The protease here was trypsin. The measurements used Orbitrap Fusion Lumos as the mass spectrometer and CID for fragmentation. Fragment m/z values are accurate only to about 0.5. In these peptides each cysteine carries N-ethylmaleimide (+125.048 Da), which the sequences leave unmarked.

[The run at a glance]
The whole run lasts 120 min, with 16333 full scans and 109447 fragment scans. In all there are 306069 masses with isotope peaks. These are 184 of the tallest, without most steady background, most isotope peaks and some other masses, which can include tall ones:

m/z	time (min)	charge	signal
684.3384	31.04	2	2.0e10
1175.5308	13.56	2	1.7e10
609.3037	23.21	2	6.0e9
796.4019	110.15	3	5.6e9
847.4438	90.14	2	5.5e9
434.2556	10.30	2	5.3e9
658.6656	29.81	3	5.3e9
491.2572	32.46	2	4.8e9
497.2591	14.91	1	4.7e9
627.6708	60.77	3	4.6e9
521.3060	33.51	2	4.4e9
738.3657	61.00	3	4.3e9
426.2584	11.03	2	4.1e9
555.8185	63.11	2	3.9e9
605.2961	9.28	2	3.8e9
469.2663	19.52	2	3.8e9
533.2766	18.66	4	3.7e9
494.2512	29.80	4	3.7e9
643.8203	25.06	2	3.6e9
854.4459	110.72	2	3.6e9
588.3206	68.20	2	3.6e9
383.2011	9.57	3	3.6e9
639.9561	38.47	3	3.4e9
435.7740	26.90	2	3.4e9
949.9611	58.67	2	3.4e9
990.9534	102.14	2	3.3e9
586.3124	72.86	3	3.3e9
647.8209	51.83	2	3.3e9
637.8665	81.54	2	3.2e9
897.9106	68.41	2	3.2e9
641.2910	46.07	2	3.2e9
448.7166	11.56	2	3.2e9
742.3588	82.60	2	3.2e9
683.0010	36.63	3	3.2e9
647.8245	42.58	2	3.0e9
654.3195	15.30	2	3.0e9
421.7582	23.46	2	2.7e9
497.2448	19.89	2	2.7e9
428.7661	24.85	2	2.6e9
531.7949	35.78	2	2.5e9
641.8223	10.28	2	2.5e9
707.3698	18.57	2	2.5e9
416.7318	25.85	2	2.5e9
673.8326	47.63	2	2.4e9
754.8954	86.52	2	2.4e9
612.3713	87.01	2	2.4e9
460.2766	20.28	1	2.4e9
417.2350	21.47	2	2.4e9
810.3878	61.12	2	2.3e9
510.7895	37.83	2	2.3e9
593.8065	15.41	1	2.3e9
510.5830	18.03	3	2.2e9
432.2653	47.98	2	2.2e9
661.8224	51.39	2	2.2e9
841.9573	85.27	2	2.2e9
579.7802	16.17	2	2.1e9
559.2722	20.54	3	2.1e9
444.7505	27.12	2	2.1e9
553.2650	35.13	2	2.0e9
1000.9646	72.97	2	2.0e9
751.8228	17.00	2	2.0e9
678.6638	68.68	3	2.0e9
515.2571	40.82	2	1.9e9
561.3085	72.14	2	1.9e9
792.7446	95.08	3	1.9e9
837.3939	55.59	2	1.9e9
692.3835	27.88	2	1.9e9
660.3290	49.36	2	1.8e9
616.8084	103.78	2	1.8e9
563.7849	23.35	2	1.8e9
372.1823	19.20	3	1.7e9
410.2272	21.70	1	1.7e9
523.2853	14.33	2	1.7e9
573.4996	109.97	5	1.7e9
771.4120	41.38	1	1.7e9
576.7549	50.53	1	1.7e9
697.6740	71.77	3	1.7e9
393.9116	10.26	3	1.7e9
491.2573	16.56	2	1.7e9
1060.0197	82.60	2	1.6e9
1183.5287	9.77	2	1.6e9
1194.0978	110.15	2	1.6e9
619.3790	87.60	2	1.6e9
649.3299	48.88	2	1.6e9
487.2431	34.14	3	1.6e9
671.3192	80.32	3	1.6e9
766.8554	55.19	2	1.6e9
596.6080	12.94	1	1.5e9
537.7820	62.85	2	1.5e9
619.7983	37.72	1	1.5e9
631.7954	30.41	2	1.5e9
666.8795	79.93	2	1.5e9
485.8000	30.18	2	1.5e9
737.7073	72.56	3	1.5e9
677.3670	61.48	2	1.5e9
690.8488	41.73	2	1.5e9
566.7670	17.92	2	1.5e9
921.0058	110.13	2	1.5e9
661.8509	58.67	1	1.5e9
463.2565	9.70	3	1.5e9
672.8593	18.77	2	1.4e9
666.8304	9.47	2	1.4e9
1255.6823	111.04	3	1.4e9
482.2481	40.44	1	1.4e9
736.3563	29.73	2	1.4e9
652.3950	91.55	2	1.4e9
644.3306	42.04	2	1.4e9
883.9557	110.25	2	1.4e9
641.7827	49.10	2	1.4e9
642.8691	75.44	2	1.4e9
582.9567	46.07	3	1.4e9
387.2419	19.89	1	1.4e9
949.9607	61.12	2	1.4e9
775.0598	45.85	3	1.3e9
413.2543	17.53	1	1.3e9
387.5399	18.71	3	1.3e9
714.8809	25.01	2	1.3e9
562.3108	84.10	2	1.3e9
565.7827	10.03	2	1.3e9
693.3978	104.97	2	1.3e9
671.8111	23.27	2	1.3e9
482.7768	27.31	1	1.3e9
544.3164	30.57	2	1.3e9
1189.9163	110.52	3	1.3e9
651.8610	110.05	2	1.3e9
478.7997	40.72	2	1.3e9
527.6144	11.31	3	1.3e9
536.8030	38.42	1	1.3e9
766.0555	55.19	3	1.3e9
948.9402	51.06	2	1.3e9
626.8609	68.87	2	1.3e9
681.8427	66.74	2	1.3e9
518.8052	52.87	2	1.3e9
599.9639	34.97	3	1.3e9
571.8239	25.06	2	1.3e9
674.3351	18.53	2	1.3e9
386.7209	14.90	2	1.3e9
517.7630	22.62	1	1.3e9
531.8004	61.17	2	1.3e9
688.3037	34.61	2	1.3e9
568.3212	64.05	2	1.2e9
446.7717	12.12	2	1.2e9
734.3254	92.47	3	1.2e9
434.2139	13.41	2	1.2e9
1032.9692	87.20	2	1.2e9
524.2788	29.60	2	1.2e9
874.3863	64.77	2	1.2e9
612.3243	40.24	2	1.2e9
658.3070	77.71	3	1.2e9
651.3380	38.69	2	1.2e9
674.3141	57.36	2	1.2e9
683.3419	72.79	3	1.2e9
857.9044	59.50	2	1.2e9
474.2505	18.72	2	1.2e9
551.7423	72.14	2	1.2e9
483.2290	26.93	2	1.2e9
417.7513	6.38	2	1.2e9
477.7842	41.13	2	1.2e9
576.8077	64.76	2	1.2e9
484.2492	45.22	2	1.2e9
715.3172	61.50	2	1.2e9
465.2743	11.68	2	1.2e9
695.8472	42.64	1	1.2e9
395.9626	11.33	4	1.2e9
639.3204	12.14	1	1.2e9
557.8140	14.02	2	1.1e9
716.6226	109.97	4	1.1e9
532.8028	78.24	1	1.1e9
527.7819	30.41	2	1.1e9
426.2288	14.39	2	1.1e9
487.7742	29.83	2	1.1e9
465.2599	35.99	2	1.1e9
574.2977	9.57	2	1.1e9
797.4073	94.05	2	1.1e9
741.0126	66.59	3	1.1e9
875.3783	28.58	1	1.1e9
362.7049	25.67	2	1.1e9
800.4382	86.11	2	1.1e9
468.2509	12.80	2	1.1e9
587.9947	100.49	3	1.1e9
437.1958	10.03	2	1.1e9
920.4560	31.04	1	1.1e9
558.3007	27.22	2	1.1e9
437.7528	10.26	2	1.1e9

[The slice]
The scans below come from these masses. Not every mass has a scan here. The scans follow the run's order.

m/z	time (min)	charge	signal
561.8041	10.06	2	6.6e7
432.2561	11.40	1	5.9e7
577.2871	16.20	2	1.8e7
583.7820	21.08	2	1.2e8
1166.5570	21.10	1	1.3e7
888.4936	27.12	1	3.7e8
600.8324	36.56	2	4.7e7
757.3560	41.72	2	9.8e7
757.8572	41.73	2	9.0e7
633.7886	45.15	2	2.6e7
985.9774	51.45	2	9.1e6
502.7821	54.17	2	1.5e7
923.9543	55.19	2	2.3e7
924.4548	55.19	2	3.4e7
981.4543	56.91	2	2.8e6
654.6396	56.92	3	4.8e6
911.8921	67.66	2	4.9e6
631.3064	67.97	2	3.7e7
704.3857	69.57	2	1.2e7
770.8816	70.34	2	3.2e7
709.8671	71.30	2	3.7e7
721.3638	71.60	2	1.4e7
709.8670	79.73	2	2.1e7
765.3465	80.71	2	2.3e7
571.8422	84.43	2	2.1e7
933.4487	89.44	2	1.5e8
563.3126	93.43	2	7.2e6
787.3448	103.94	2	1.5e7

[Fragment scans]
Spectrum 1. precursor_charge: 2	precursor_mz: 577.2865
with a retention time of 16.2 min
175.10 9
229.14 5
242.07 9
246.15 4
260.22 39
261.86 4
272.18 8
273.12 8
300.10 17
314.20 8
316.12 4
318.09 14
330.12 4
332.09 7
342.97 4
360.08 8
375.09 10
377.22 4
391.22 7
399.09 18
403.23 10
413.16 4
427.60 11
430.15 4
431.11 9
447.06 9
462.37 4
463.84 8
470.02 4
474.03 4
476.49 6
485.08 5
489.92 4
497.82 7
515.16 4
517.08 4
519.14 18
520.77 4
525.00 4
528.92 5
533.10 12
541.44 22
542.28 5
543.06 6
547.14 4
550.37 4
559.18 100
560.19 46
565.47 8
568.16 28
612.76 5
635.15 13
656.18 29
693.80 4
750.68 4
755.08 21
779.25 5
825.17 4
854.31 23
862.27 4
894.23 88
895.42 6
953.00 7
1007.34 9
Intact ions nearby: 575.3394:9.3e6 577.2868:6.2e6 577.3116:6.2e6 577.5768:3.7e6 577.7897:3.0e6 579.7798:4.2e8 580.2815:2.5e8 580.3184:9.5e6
Labelled peaks:
242.07,y2-H2O
260.22,y5(2+) or y2
300.10,b2
318.09,b5(2+)
375.09,y3
399.09,b3
427.60,y8(2+)
470.02,a4
519.14,y5
568.16,p-H2O(2+)
635.15,b5
656.18,y6
779.25,b7
854.31,y8
894.23,b8
895.42,b8 13C
1007.34,b9
Rank 1: ACVVHGSDLK
Probability correct: 99%

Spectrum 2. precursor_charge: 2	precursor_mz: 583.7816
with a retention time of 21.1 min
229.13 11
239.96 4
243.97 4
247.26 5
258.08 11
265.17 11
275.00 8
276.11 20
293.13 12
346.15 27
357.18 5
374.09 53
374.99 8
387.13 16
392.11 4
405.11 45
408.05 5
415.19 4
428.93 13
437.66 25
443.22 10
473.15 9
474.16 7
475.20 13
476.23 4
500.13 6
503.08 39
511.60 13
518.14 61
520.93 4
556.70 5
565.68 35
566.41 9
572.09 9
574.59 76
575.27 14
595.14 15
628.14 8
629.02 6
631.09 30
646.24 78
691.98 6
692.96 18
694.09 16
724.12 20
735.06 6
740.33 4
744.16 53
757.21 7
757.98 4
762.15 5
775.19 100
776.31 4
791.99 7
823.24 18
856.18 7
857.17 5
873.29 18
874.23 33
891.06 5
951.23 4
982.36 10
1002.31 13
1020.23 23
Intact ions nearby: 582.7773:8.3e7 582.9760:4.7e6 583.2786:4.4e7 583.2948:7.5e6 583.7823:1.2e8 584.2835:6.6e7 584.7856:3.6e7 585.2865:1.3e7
Labelled peaks:
258.08,y2-H2O
265.17,a2
275.00,b2-H2O
276.11,y2
293.13,b2
374.09,b3-H2O
374.99,b3-H2O 13C
387.13,y3-H2O
392.11,b3
405.11,y3
437.66,y7(2+)
500.13,y4-H2O
503.08,b4-H2O
518.14,y4
520.93,b4
574.59,p-H2O(2+)
628.14,y5-H2O
631.09,b5-H2O
646.24,y5
744.16,b6-H2O
757.21,y6-H2O
762.15,b6
775.19,y6
776.31,y6 13C
856.18,y7-H2O
873.29,b7-H2O
874.23,y7
1002.31,b8-H2O
1020.23,b8
Rank 1: EYVEQLEEK
Probability correct: 99%

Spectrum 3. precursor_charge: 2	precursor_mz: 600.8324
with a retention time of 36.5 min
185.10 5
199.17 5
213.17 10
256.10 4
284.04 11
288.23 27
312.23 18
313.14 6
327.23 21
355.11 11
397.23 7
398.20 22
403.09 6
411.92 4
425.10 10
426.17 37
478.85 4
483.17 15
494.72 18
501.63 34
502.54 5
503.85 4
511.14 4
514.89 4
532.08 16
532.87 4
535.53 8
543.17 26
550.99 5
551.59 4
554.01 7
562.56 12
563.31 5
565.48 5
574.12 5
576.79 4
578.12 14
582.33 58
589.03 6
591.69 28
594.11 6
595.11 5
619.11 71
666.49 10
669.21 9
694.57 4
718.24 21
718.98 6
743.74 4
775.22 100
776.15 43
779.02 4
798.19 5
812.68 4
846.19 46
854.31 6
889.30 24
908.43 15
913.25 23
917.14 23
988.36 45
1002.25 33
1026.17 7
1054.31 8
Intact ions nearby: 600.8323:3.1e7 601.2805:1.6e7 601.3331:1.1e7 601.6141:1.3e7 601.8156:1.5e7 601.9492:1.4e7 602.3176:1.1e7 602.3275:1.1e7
Labelled peaks:
185.10,a2
213.17,b2
256.10,a3
284.04,b3
288.23,y2
355.11,b4
398.20,a5
403.09,y3
426.17,b5
483.17,b6
494.72,y10(2+)
532.08,y4
582.33,b7
591.69,p-H2O(2+)
619.11,y5
669.21,b8
718.24,y6
775.22,y7
776.15,y7 13C
798.19,b9
846.19,y8
913.25,b10
988.36,y10
Rank 1: VLAAAGVSEDIR
Probability correct: 99%

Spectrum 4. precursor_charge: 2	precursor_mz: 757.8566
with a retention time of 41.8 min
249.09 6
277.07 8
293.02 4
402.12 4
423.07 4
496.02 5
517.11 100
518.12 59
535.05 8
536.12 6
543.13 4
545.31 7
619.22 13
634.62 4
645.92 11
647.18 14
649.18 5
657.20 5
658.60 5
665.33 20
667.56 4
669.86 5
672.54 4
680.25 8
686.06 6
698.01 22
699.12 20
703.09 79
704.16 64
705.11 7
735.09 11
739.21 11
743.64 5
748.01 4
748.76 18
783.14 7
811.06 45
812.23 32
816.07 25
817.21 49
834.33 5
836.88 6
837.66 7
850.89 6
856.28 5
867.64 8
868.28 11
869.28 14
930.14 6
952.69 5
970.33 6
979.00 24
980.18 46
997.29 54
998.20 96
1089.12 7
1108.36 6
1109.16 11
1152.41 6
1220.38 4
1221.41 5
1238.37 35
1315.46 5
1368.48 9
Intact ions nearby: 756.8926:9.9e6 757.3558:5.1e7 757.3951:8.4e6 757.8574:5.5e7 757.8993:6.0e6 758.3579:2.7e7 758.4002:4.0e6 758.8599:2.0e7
Labelled peaks:
249.09,a2
277.07,b2
517.11,y5
535.05,b4
619.22,y11(2+)
645.92,y6
680.25,b5-H2O
686.06,y7-NH3
698.01,b5
703.09,y7
783.14,a6
811.06,b6
816.07,y8
868.28,b7
979.00,y9 or b8-H2O
997.29,b8
1108.36,y10
1238.37,b11
Rank 1: LYEEYLGEPGSEK with an M+1 precursor
Probability correct: 99%

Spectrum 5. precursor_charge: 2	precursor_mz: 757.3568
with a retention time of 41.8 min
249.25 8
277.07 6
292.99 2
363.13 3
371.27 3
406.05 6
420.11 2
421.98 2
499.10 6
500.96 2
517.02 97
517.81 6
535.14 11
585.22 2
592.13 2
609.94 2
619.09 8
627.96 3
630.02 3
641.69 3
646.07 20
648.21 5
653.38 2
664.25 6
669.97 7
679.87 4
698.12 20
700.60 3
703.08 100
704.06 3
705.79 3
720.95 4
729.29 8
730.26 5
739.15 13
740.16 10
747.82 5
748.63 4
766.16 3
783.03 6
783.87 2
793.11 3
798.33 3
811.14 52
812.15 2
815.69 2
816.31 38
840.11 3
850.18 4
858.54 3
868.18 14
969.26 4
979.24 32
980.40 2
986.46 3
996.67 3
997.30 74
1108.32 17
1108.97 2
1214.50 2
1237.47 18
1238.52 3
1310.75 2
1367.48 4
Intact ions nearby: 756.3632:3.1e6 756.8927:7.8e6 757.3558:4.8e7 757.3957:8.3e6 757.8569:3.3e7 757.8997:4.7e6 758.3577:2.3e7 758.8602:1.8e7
Labelled peaks:
249.25,a2
277.07,b2
363.13,y3
406.05,b3
420.11,y4
499.10,y5-H2O
517.02,y5
535.14,b4
619.09,y11(2+)
646.07,y6
698.12,b5
700.60,y12(2+)
703.08,y7
704.06,y7 13C
793.11,b6-H2O
798.33,y8-H2O
811.14,b6
812.15,b6 13C
816.31,y8
850.18,b7-H2O
868.18,b7
969.26,a8
979.24,y9
980.40,y9 13C
997.30,b8
1108.32,y10
1237.47,y11
1367.48,b12
Rank 1: LYEEYLGEPGSEK
Probability correct: 99%

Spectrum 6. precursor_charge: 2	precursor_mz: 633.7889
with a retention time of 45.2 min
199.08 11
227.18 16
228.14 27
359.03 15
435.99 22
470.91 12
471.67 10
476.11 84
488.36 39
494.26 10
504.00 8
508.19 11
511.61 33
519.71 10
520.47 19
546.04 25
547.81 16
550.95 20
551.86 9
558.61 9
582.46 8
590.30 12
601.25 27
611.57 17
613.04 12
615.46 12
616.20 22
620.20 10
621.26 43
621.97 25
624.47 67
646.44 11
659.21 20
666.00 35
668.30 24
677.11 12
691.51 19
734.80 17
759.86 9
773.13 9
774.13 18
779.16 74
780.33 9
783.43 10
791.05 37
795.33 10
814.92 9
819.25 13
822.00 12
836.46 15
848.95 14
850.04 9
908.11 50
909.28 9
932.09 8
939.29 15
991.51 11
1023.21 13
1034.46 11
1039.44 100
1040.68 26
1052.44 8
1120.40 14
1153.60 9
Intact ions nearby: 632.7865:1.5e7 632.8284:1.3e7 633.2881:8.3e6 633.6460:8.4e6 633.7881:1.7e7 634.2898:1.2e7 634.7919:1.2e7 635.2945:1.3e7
Labelled peaks:
228.14,b2
359.03,b3
435.99,y4
470.91,b4-NH3
550.95,y5
551.86,y5 13C
601.25,b5
624.47,p-H2O(2+)
666.00,y6
779.16,y7
780.33,y7 13C
908.11,y8
909.28,y8 13C
932.09,b8
1039.44,y9
1120.40,b10
Rank 1: LNMEIDDTMGK
Probability correct: 99%

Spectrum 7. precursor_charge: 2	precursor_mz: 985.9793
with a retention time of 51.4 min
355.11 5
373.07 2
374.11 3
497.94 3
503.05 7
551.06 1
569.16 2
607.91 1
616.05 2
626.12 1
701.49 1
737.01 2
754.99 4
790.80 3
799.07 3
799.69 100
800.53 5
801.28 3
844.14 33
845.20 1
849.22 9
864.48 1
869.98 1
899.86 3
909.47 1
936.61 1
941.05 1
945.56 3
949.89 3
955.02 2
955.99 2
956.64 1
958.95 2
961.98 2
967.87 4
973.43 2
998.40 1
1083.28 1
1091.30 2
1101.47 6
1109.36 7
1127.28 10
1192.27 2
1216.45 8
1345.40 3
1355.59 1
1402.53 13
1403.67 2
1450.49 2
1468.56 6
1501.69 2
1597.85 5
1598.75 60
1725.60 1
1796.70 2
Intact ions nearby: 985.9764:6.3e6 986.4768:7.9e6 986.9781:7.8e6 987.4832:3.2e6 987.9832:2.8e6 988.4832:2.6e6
Labelled peaks:
355.11,b4-H2O
373.07,b4
374.11,y3
503.05,y4
790.80,y14-H2O(2+)
799.69,y14(2+)
844.14,y7
845.20,y7 13C
849.22,y15(2+)
899.86,y16(2+)
973.43,y8
998.40,b10
1101.47,y9
1109.36,b11-H2O
1127.28,b11
1216.45,y10
1345.40,y11
1402.53,y12
1403.67,y12 13C
1450.49,b14-H2O
1468.56,b14
1597.85,b15
1598.75,y14
1796.70,b17
Rank 1: ATTVPVGEDQEPMLEQAR
Probability correct: 99%

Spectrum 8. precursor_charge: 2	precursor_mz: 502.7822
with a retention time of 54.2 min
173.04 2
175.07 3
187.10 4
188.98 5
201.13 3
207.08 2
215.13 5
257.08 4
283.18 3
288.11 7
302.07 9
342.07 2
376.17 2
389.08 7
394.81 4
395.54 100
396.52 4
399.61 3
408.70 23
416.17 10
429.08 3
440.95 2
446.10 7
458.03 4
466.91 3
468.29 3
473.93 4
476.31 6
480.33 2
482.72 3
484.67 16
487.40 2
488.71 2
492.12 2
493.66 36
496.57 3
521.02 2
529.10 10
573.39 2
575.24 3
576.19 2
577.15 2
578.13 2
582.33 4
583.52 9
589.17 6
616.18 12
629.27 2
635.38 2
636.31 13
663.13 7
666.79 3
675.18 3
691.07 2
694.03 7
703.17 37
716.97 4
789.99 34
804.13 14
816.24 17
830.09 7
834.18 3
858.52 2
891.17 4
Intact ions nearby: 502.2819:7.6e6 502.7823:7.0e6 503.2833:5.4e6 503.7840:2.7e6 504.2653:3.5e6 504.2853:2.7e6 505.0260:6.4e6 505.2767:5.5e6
Labelled peaks:
175.07,y1
188.98,b2
288.11,y2
302.07,b3
389.08,b4
408.70,y7(2+)
416.17,y3
458.03,b5-H2O
493.66,p-H2O(2+)
529.10,y4
589.17,b6
616.18,y5
703.17,y6
816.24,y7
Rank 1: GMLSSLQLR
Probability correct: 99%

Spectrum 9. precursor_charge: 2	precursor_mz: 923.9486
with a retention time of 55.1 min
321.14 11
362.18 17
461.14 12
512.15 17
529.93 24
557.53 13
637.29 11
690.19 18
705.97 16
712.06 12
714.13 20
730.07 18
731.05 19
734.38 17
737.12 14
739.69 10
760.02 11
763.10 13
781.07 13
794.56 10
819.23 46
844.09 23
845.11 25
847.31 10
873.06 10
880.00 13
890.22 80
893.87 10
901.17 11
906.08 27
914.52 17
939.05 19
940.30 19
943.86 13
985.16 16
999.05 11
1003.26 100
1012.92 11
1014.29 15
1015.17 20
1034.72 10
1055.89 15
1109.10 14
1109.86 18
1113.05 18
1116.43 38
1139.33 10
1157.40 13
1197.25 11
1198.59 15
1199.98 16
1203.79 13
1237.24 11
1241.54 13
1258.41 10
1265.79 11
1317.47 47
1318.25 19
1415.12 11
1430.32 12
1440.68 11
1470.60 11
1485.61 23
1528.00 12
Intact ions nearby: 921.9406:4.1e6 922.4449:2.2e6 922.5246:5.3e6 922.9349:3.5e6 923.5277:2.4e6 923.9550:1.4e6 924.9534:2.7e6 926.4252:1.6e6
Labelled peaks:
362.18,y3
512.15,b5-H2O
529.93,b5
690.19,y6
714.13,b7-NH3
731.05,b7
819.23,y7
844.09,b8
890.22,y8
940.30,b9-NH3
1003.26,y9
1116.43,y10
1139.33,b11-H2O
1157.40,b11
1317.47,y12
1485.61,b14
Rank 1: TDAEINSILAEQEASQK
Probability correct: 90%

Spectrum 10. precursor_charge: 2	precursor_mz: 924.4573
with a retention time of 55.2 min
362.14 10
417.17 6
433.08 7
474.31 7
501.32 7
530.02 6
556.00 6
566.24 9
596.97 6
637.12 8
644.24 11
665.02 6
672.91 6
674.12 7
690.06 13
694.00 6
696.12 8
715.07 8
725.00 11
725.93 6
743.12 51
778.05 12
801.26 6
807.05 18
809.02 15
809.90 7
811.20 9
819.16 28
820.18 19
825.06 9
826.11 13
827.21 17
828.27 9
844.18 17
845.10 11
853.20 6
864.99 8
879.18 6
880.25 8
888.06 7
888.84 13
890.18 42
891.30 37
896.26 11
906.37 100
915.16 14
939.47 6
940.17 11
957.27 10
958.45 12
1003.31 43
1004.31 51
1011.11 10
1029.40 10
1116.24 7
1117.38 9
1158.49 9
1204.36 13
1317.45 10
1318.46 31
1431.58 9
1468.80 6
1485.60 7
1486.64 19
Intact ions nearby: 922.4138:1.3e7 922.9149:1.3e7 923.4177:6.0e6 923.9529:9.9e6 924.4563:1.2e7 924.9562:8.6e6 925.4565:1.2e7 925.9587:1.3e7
Labelled peaks:
362.14,y3
433.08,y4
530.02,b5
644.24,b6
690.06,y6
801.26,y7-H2O
819.16,y7
820.18,y7 13C
826.11,b8-H2O
827.21,b8-NH3
828.27,b8-NH3 13C
844.18,b8
845.10,b8 13C
890.18,y8
957.27,b9
1003.31,y9
1317.45,y12
1485.60,b14
Rank 1: TDAEINSILAEQEASQK with an M+1 precursor
Probability correct: 95%

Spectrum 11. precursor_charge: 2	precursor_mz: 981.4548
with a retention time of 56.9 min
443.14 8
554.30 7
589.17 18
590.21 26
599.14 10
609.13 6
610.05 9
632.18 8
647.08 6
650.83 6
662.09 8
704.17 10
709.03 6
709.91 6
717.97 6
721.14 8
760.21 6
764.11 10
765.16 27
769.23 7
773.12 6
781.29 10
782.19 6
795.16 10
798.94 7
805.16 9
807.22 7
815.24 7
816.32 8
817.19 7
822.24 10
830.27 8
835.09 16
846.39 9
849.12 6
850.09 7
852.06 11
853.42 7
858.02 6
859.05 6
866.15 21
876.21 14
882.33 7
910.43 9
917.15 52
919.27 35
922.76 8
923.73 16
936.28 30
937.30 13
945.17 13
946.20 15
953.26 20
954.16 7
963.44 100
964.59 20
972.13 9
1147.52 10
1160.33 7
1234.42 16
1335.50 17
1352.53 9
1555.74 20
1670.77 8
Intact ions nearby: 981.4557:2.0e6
Labelled peaks:
599.14,a5
609.13,b5-H2O
610.05,y5 or b5-NH3
709.03,y6
769.23,y13-H2O(2+)
805.16,y7-NH3
815.24,b7
822.24,y7
917.15,y15(2+)
919.27,y8
972.13,p-H2O(2+)
1147.52,y9
1234.42,y10
1335.50,y11
1352.53,b11
1555.74,y13
1670.77,y14
Rank 1: KYDGYTSCPLVTGYNR
Probability correct: 99%

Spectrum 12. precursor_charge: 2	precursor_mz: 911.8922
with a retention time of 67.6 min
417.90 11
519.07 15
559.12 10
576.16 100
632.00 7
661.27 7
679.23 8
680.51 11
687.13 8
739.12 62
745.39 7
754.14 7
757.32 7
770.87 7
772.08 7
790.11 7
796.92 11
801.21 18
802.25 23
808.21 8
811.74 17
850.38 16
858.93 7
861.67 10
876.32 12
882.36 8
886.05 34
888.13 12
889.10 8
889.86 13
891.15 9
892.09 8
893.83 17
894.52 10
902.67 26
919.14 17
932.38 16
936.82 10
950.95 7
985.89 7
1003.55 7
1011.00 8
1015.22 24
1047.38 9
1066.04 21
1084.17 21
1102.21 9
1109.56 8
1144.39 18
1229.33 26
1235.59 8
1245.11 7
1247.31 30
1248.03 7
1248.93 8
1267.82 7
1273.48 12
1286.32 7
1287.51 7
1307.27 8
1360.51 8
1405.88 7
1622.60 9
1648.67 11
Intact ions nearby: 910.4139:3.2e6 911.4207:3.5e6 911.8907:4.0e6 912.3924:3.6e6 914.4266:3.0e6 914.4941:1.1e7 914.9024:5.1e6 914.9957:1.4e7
Labelled peaks:
417.90,y3
519.07,y4
559.12,y5-NH3
576.16,y5
661.27,b6-H2O
679.23,b6
680.51,y11(2+)
739.12,y6
754.14,y12(2+)
790.11,b7-H2O
808.21,b7
811.74,y13(2+)
886.05,y7
902.67,p-H2O(2+)
919.14,b8-H2O
1015.22,y8
1084.17,b9
1144.39,y9
1229.33,b10-H2O
1247.31,b10
1273.48,y10
1286.32,b11-H2O
1360.51,y11
1622.60,y13
1648.67,b14
Rank 1: SLDFSEEEFYGTENR
Probability correct: 99%

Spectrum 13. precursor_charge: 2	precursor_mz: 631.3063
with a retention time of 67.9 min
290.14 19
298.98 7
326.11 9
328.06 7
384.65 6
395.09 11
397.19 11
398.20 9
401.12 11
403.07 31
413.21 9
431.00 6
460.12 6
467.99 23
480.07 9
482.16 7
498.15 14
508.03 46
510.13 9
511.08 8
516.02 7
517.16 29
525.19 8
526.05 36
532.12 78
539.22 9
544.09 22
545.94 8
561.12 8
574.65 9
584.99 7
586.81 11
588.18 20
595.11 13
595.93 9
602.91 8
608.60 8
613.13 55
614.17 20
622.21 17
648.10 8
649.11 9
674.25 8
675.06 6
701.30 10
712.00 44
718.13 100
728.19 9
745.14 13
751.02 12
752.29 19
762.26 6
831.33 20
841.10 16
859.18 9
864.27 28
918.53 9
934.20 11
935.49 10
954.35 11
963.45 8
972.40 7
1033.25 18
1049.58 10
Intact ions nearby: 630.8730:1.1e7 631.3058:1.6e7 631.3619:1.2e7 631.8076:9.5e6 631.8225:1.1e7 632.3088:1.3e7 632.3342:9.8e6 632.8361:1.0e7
Labelled peaks:
290.14,y2
403.07,y3
431.00,b4
460.12,y7(2+)
517.16,y8(2+)
526.05,b5-H2O
532.12,y4
544.09,b5
622.21,p-H2O(2+)
718.13,y5
831.33,y6
859.18,b7
954.35,b8-H2O
972.40,b8
1033.25,y8
Rank 1: EVDSLWELDR
Probability correct: 99%

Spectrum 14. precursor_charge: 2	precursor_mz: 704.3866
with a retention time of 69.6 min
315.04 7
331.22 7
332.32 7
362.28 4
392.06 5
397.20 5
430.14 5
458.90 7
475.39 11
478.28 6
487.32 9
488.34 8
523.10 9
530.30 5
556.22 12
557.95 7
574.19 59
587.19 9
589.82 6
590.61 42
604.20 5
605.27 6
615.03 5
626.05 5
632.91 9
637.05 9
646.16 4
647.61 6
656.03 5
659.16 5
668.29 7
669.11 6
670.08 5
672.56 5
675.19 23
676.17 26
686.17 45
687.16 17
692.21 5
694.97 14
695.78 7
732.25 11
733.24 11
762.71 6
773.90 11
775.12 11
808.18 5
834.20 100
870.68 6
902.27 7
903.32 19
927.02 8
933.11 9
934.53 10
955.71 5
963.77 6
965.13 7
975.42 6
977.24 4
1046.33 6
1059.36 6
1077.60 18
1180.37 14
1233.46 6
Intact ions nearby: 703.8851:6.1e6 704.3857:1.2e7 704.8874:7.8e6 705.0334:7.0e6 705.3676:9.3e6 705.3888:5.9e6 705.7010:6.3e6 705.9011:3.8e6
Labelled peaks:
331.22,y3
392.06,b3
430.14,y4
487.32,y5
556.22,y6-H2O
574.19,y6
589.82,y11(2+)
605.27,a5
632.91,b5
675.19,y7
694.97,p-H2O(2+)
732.25,b6
903.32,b8-NH3
977.24,b9
1059.36,b10-NH3
Rank 1: LDYLQVTSGVGVR with an M+1 precursor
Probability correct: 99%

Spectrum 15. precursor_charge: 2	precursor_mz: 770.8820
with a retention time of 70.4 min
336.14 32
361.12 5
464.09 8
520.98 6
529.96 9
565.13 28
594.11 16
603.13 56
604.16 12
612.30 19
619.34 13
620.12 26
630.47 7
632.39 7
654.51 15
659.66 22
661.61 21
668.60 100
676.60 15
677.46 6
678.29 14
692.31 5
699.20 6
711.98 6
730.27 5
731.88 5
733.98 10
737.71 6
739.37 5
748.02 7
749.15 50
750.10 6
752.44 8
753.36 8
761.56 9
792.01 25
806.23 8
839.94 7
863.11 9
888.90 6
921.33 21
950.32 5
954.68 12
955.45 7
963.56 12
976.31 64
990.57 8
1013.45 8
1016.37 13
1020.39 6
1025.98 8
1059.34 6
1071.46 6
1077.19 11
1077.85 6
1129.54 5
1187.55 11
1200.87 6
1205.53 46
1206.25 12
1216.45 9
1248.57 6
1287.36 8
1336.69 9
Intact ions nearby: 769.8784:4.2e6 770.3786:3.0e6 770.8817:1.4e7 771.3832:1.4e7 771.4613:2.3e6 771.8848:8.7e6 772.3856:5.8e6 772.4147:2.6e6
Labelled peaks:
336.14,y2
464.09,y3
520.98,b5
565.13,y4
603.13,b6-NH3 or b12(2+)
620.12,b6
668.60,b13(2+)
678.29,y5
749.15,b7
750.10,b7 13C
761.56,p-H2O(2+)
792.01,y7
806.23,b8
863.11,b9
921.33,y8
976.31,b10
1020.39,y9
1059.34,b11-H2O
1077.19,b11
1187.55,b12-H2O
1205.53,b12
1336.69,b13
Rank 1: ALQHAVEGGITQMW
Probability correct: 99%

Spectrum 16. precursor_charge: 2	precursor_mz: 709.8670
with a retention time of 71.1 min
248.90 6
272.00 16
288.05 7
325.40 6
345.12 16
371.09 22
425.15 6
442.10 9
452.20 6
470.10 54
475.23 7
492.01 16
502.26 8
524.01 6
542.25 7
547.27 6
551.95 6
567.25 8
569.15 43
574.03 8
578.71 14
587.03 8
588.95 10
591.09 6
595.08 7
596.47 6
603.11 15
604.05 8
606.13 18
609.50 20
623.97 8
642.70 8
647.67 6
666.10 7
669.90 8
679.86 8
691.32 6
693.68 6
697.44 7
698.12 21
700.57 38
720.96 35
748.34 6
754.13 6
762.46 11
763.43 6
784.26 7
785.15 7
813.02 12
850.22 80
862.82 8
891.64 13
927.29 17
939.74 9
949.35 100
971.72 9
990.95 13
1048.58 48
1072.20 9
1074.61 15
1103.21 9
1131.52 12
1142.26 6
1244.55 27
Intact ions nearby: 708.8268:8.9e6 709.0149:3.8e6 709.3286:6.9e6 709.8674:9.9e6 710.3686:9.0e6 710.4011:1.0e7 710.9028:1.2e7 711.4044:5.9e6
Labelled peaks:
272.00,b3
288.05,y2
345.12,y3
371.09,b4
442.10,a5
452.20,b5-H2O
470.10,b5
492.01,y4
569.15,b6
574.03,y10(2+)
606.13,y5
623.97,y11(2+)
698.12,b7
700.57,p-H2O(2+)
720.96,y6
813.02,b8
850.22,y7
927.29,b9
949.35,y8
1048.58,y9
1074.61,b10
1131.52,b11
1244.55,b12
Rank 1: GDVVVVEDNFGIR
Probability correct: 99%

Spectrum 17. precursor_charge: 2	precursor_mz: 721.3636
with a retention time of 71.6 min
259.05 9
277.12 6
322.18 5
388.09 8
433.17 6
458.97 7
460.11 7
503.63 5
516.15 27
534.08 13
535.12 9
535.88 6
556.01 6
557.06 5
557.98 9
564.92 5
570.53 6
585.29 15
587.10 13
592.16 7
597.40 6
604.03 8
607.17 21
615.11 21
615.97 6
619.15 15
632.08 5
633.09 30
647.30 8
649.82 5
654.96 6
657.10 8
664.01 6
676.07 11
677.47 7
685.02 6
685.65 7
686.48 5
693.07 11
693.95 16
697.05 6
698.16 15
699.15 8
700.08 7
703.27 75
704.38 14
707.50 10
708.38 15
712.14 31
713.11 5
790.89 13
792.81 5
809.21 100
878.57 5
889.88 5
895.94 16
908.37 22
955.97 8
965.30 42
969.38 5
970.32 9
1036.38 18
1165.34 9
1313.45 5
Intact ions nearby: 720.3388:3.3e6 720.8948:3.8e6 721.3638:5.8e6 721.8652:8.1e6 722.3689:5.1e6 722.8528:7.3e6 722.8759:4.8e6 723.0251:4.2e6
Labelled peaks:
259.05,b2-H2O
388.09,b3-H2O
458.97,b4-H2O
460.11,y4
516.15,b5-H2O
534.08,b5
607.17,y5
615.11,b6-H2O
615.97,b6-H2O 13C
633.09,b6
708.38,y6
712.14,p-H2O(2+)
809.21,y7
908.37,y8
965.30,y9
1036.38,y10
1165.34,y11
Rank 1: EFEAGVTTFEIAK
Probability correct: 99%

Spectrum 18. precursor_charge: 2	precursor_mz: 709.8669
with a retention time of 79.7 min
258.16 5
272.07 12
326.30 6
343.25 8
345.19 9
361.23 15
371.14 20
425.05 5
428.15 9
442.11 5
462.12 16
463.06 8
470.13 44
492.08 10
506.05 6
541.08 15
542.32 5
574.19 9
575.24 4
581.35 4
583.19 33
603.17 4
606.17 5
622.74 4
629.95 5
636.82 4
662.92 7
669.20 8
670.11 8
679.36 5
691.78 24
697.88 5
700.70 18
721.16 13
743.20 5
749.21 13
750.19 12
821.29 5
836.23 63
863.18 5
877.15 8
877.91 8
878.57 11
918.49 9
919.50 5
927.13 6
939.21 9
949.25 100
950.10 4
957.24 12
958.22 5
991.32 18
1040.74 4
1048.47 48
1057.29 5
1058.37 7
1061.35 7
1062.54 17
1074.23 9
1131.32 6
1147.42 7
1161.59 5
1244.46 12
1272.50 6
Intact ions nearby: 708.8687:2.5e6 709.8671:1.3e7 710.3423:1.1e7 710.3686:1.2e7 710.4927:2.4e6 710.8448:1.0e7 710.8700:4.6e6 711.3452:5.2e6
The same precursor as scan 16, but 9 min later. The peaks in common include that scan's b12, y3, y4, y5, y6, y8, y9 and y10(2+).
Labelled peaks:
272.07,b3
343.25,a4
345.19,y3
361.23,y6(2+)
371.14,b4
442.11,a5
470.13,b5
492.08,y4
574.19,y10(2+)
606.17,y5
700.70,p-H2O(2+)
721.16,y6
927.13,b9
949.25,y8
950.10,y8 13C
1048.47,y9
1057.29,b10-NH3
1074.23,b10
1131.32,b11
1147.42,y10
1244.46,b12
Rank 1: GDVVVVEDNFGIR
Probability correct: 99%

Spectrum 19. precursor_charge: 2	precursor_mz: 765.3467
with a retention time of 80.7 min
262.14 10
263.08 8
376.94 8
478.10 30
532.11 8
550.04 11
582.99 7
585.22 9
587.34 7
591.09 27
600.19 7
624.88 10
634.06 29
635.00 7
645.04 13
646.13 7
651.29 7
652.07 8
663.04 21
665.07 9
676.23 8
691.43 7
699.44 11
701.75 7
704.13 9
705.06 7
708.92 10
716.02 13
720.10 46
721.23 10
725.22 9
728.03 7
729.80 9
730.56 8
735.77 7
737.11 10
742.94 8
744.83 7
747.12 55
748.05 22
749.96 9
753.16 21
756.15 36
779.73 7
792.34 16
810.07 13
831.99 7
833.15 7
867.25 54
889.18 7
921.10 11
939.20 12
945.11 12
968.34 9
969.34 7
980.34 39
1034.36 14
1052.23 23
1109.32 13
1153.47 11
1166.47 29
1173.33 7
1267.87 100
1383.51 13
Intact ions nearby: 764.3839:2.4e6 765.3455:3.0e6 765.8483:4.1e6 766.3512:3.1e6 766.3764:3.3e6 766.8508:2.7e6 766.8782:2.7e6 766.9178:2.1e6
Labelled peaks:
262.14,y2
376.94,y3
478.10,y4
532.11,b5-H2O
550.04,b5
591.09,y5
634.06,y11(2+)
645.04,b6-H2O
646.13,b6-H2O 13C
663.04,b6
720.10,y6
721.23,y6 13C
756.15,p-H2O(2+)
810.07,b7
867.25,y7
921.10,b8-H2O
939.20,b8
980.34,y8
1034.36,b9-H2O
1052.23,b9
1109.32,y9
1153.47,b10
1166.47,y10
1267.87,y11
1383.51,b12
Rank 1: MMTGELFEITDDK
Probability correct: 99%

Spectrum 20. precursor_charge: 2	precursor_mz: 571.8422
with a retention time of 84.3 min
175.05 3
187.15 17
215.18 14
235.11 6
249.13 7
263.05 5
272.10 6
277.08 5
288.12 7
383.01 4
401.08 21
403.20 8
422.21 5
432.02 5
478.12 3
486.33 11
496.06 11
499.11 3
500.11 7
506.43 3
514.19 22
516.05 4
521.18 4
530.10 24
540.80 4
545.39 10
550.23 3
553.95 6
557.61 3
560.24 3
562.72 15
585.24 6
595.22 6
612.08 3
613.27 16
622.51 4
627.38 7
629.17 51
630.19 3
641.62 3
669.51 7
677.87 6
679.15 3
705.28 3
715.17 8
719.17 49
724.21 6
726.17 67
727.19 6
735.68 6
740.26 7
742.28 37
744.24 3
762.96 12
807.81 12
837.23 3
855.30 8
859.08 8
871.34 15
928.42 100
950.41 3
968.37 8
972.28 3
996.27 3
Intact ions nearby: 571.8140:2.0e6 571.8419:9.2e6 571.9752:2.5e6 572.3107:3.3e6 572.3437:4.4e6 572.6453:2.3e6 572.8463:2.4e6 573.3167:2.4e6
Labelled peaks:
175.05,y1
272.10,b3
288.12,y2
401.08,b4 or y3
496.06,b5-H2O
514.19,b5
521.18,y9(2+)
530.10,y4
562.72,p-H2O(2+)
585.24,a6
595.22,b6-H2O
613.27,b6
629.17,y5
630.19,y5 13C
742.28,y6
837.23,b8-H2O
855.30,b8
871.34,y7
928.42,y8
950.41,b9-H2O
968.37,b9
Rank 1: TLGEIVEIIR
Probability correct: 99%

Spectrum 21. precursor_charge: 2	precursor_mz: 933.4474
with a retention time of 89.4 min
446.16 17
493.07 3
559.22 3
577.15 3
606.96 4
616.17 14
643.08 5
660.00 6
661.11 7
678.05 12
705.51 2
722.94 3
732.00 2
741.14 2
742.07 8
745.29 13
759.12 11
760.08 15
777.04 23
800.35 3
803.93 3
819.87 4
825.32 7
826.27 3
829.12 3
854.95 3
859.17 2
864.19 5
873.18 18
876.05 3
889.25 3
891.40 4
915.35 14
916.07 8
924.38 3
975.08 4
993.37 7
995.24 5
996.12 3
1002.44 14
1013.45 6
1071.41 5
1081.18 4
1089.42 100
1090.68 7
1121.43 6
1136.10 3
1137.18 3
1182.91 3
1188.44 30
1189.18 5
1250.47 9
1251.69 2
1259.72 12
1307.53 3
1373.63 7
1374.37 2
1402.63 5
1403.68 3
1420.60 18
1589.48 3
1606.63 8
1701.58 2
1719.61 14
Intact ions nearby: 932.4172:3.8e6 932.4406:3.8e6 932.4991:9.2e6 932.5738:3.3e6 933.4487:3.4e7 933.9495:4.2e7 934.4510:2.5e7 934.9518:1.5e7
Labelled peaks:
446.16,y3
493.07,b4
559.22,y4
606.96,b5
616.17,y5
661.11,b6-NH3
678.05,b6
745.29,y6
759.12,b7-H2O
760.08,b7-NH3
777.04,b7
825.32,y14(2+)
864.19,b8
873.18,y7
924.38,p-H2O(2+)
993.37,b9
1002.44,y8
1071.41,y9-H2O
1089.42,y9
1121.43,b10
1188.44,y10
1250.47,b11
1259.72,y11
1307.53,b12
1373.63,y12
1402.63,b13-H2O
1403.68,b13-H2O 13C
1420.60,b13
1589.48,b14-NH3
1606.63,b14
1701.58,b15-H2O
1719.61,b15
Rank 1: TDFENAVSEQEGLWIK
Probability correct: 99%

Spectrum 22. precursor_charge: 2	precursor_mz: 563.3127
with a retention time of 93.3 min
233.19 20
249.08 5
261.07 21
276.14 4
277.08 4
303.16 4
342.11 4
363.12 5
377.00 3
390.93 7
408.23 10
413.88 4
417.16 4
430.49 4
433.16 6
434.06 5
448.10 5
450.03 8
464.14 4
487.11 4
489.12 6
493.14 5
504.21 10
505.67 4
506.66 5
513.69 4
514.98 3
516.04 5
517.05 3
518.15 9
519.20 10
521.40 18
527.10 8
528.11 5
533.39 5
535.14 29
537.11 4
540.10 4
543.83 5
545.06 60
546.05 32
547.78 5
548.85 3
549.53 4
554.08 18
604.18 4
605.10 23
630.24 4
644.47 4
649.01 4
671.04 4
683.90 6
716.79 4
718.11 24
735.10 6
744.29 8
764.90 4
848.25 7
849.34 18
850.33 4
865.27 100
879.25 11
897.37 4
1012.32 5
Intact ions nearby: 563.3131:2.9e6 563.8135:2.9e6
Labelled peaks:
233.19,a2
261.07,b2
276.14,y2
390.93,y3
408.23,b3
487.11,y4-NH3
504.21,y4
554.08,p-H2O(2+)
604.18,b5-H2O
605.10,y5
718.11,y6
848.25,y7-NH3
865.27,y7
1012.32,y8
Rank 1: LFFITLDEK
Probability correct: 99%

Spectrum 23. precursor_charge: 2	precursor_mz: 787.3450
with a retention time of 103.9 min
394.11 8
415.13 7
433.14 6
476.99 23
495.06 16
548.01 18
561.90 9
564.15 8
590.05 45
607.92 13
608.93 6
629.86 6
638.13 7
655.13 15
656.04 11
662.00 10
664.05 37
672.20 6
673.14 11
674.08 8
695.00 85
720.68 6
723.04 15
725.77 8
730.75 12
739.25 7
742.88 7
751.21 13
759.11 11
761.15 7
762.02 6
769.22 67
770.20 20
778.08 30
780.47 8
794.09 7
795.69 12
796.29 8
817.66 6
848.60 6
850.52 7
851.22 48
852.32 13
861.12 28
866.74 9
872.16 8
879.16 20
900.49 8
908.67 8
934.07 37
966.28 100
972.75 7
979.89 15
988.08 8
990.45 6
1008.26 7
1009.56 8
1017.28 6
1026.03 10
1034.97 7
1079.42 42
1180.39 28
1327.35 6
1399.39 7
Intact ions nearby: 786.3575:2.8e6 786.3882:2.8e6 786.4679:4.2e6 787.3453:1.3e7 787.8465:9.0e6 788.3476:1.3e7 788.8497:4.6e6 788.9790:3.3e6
Labelled peaks:
394.11,b3
415.13,y3-H2O
433.14,y3
476.99,b4-H2O
495.06,b4
548.01,y4
590.05,b5-H2O
607.92,b5
608.93,b5 13C
655.13,y11-H2O(2+)
664.05,y11(2+)
695.00,y5
723.04,b6
778.08,p-H2O(2+)
794.09,y6
851.22,y7
852.32,y7 13C
861.12,b8-H2O
879.16,b8
966.28,y8
1008.26,b9-H2O
1026.03,b9
1079.42,y9
1180.39,y10
1327.35,y11
1399.39,b12
Rank 1: DMFTIDGVFDEER
Probability correct: 99%

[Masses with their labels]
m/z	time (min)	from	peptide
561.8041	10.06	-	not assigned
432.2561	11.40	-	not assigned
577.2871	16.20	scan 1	ACVVHGSDLK
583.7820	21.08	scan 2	EYVEQLEEK
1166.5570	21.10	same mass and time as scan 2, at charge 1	EYVEQLEEK
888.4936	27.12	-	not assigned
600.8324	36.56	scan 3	VLAAAGVSEDIR
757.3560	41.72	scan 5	LYEEYLGEPGSEK
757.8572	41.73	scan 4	LYEEYLGEPGSEK with an M+1 precursor
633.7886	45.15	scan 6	LNMEIDDTMGK
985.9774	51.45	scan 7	ATTVPVGEDQEPMLEQAR
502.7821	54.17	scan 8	GMLSSLQLR
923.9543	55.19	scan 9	TDAEINSILAEQEASQK
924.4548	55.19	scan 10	TDAEINSILAEQEASQK with an M+1 precursor
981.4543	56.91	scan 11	KYDGYTSCPLVTGYNR
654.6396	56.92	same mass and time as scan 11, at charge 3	KYDGYTSCPLVTGYNR
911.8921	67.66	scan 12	SLDFSEEEFYGTENR
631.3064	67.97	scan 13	EVDSLWELDR
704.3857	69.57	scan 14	LDYLQVTSGVGVR with an M+1 precursor
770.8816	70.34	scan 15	ALQHAVEGGITQMW
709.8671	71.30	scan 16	GDVVVVEDNFGIR
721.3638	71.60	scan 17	EFEAGVTTFEIAK
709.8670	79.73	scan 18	GDVVVVEDNFGIR
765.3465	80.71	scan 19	MMTGELFEITDDK
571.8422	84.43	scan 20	TLGEIVEIIR
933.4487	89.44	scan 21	TDFENAVSEQEGLWIK
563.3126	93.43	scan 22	LFFITLDEK
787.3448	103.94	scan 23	DMFTIDGVFDEER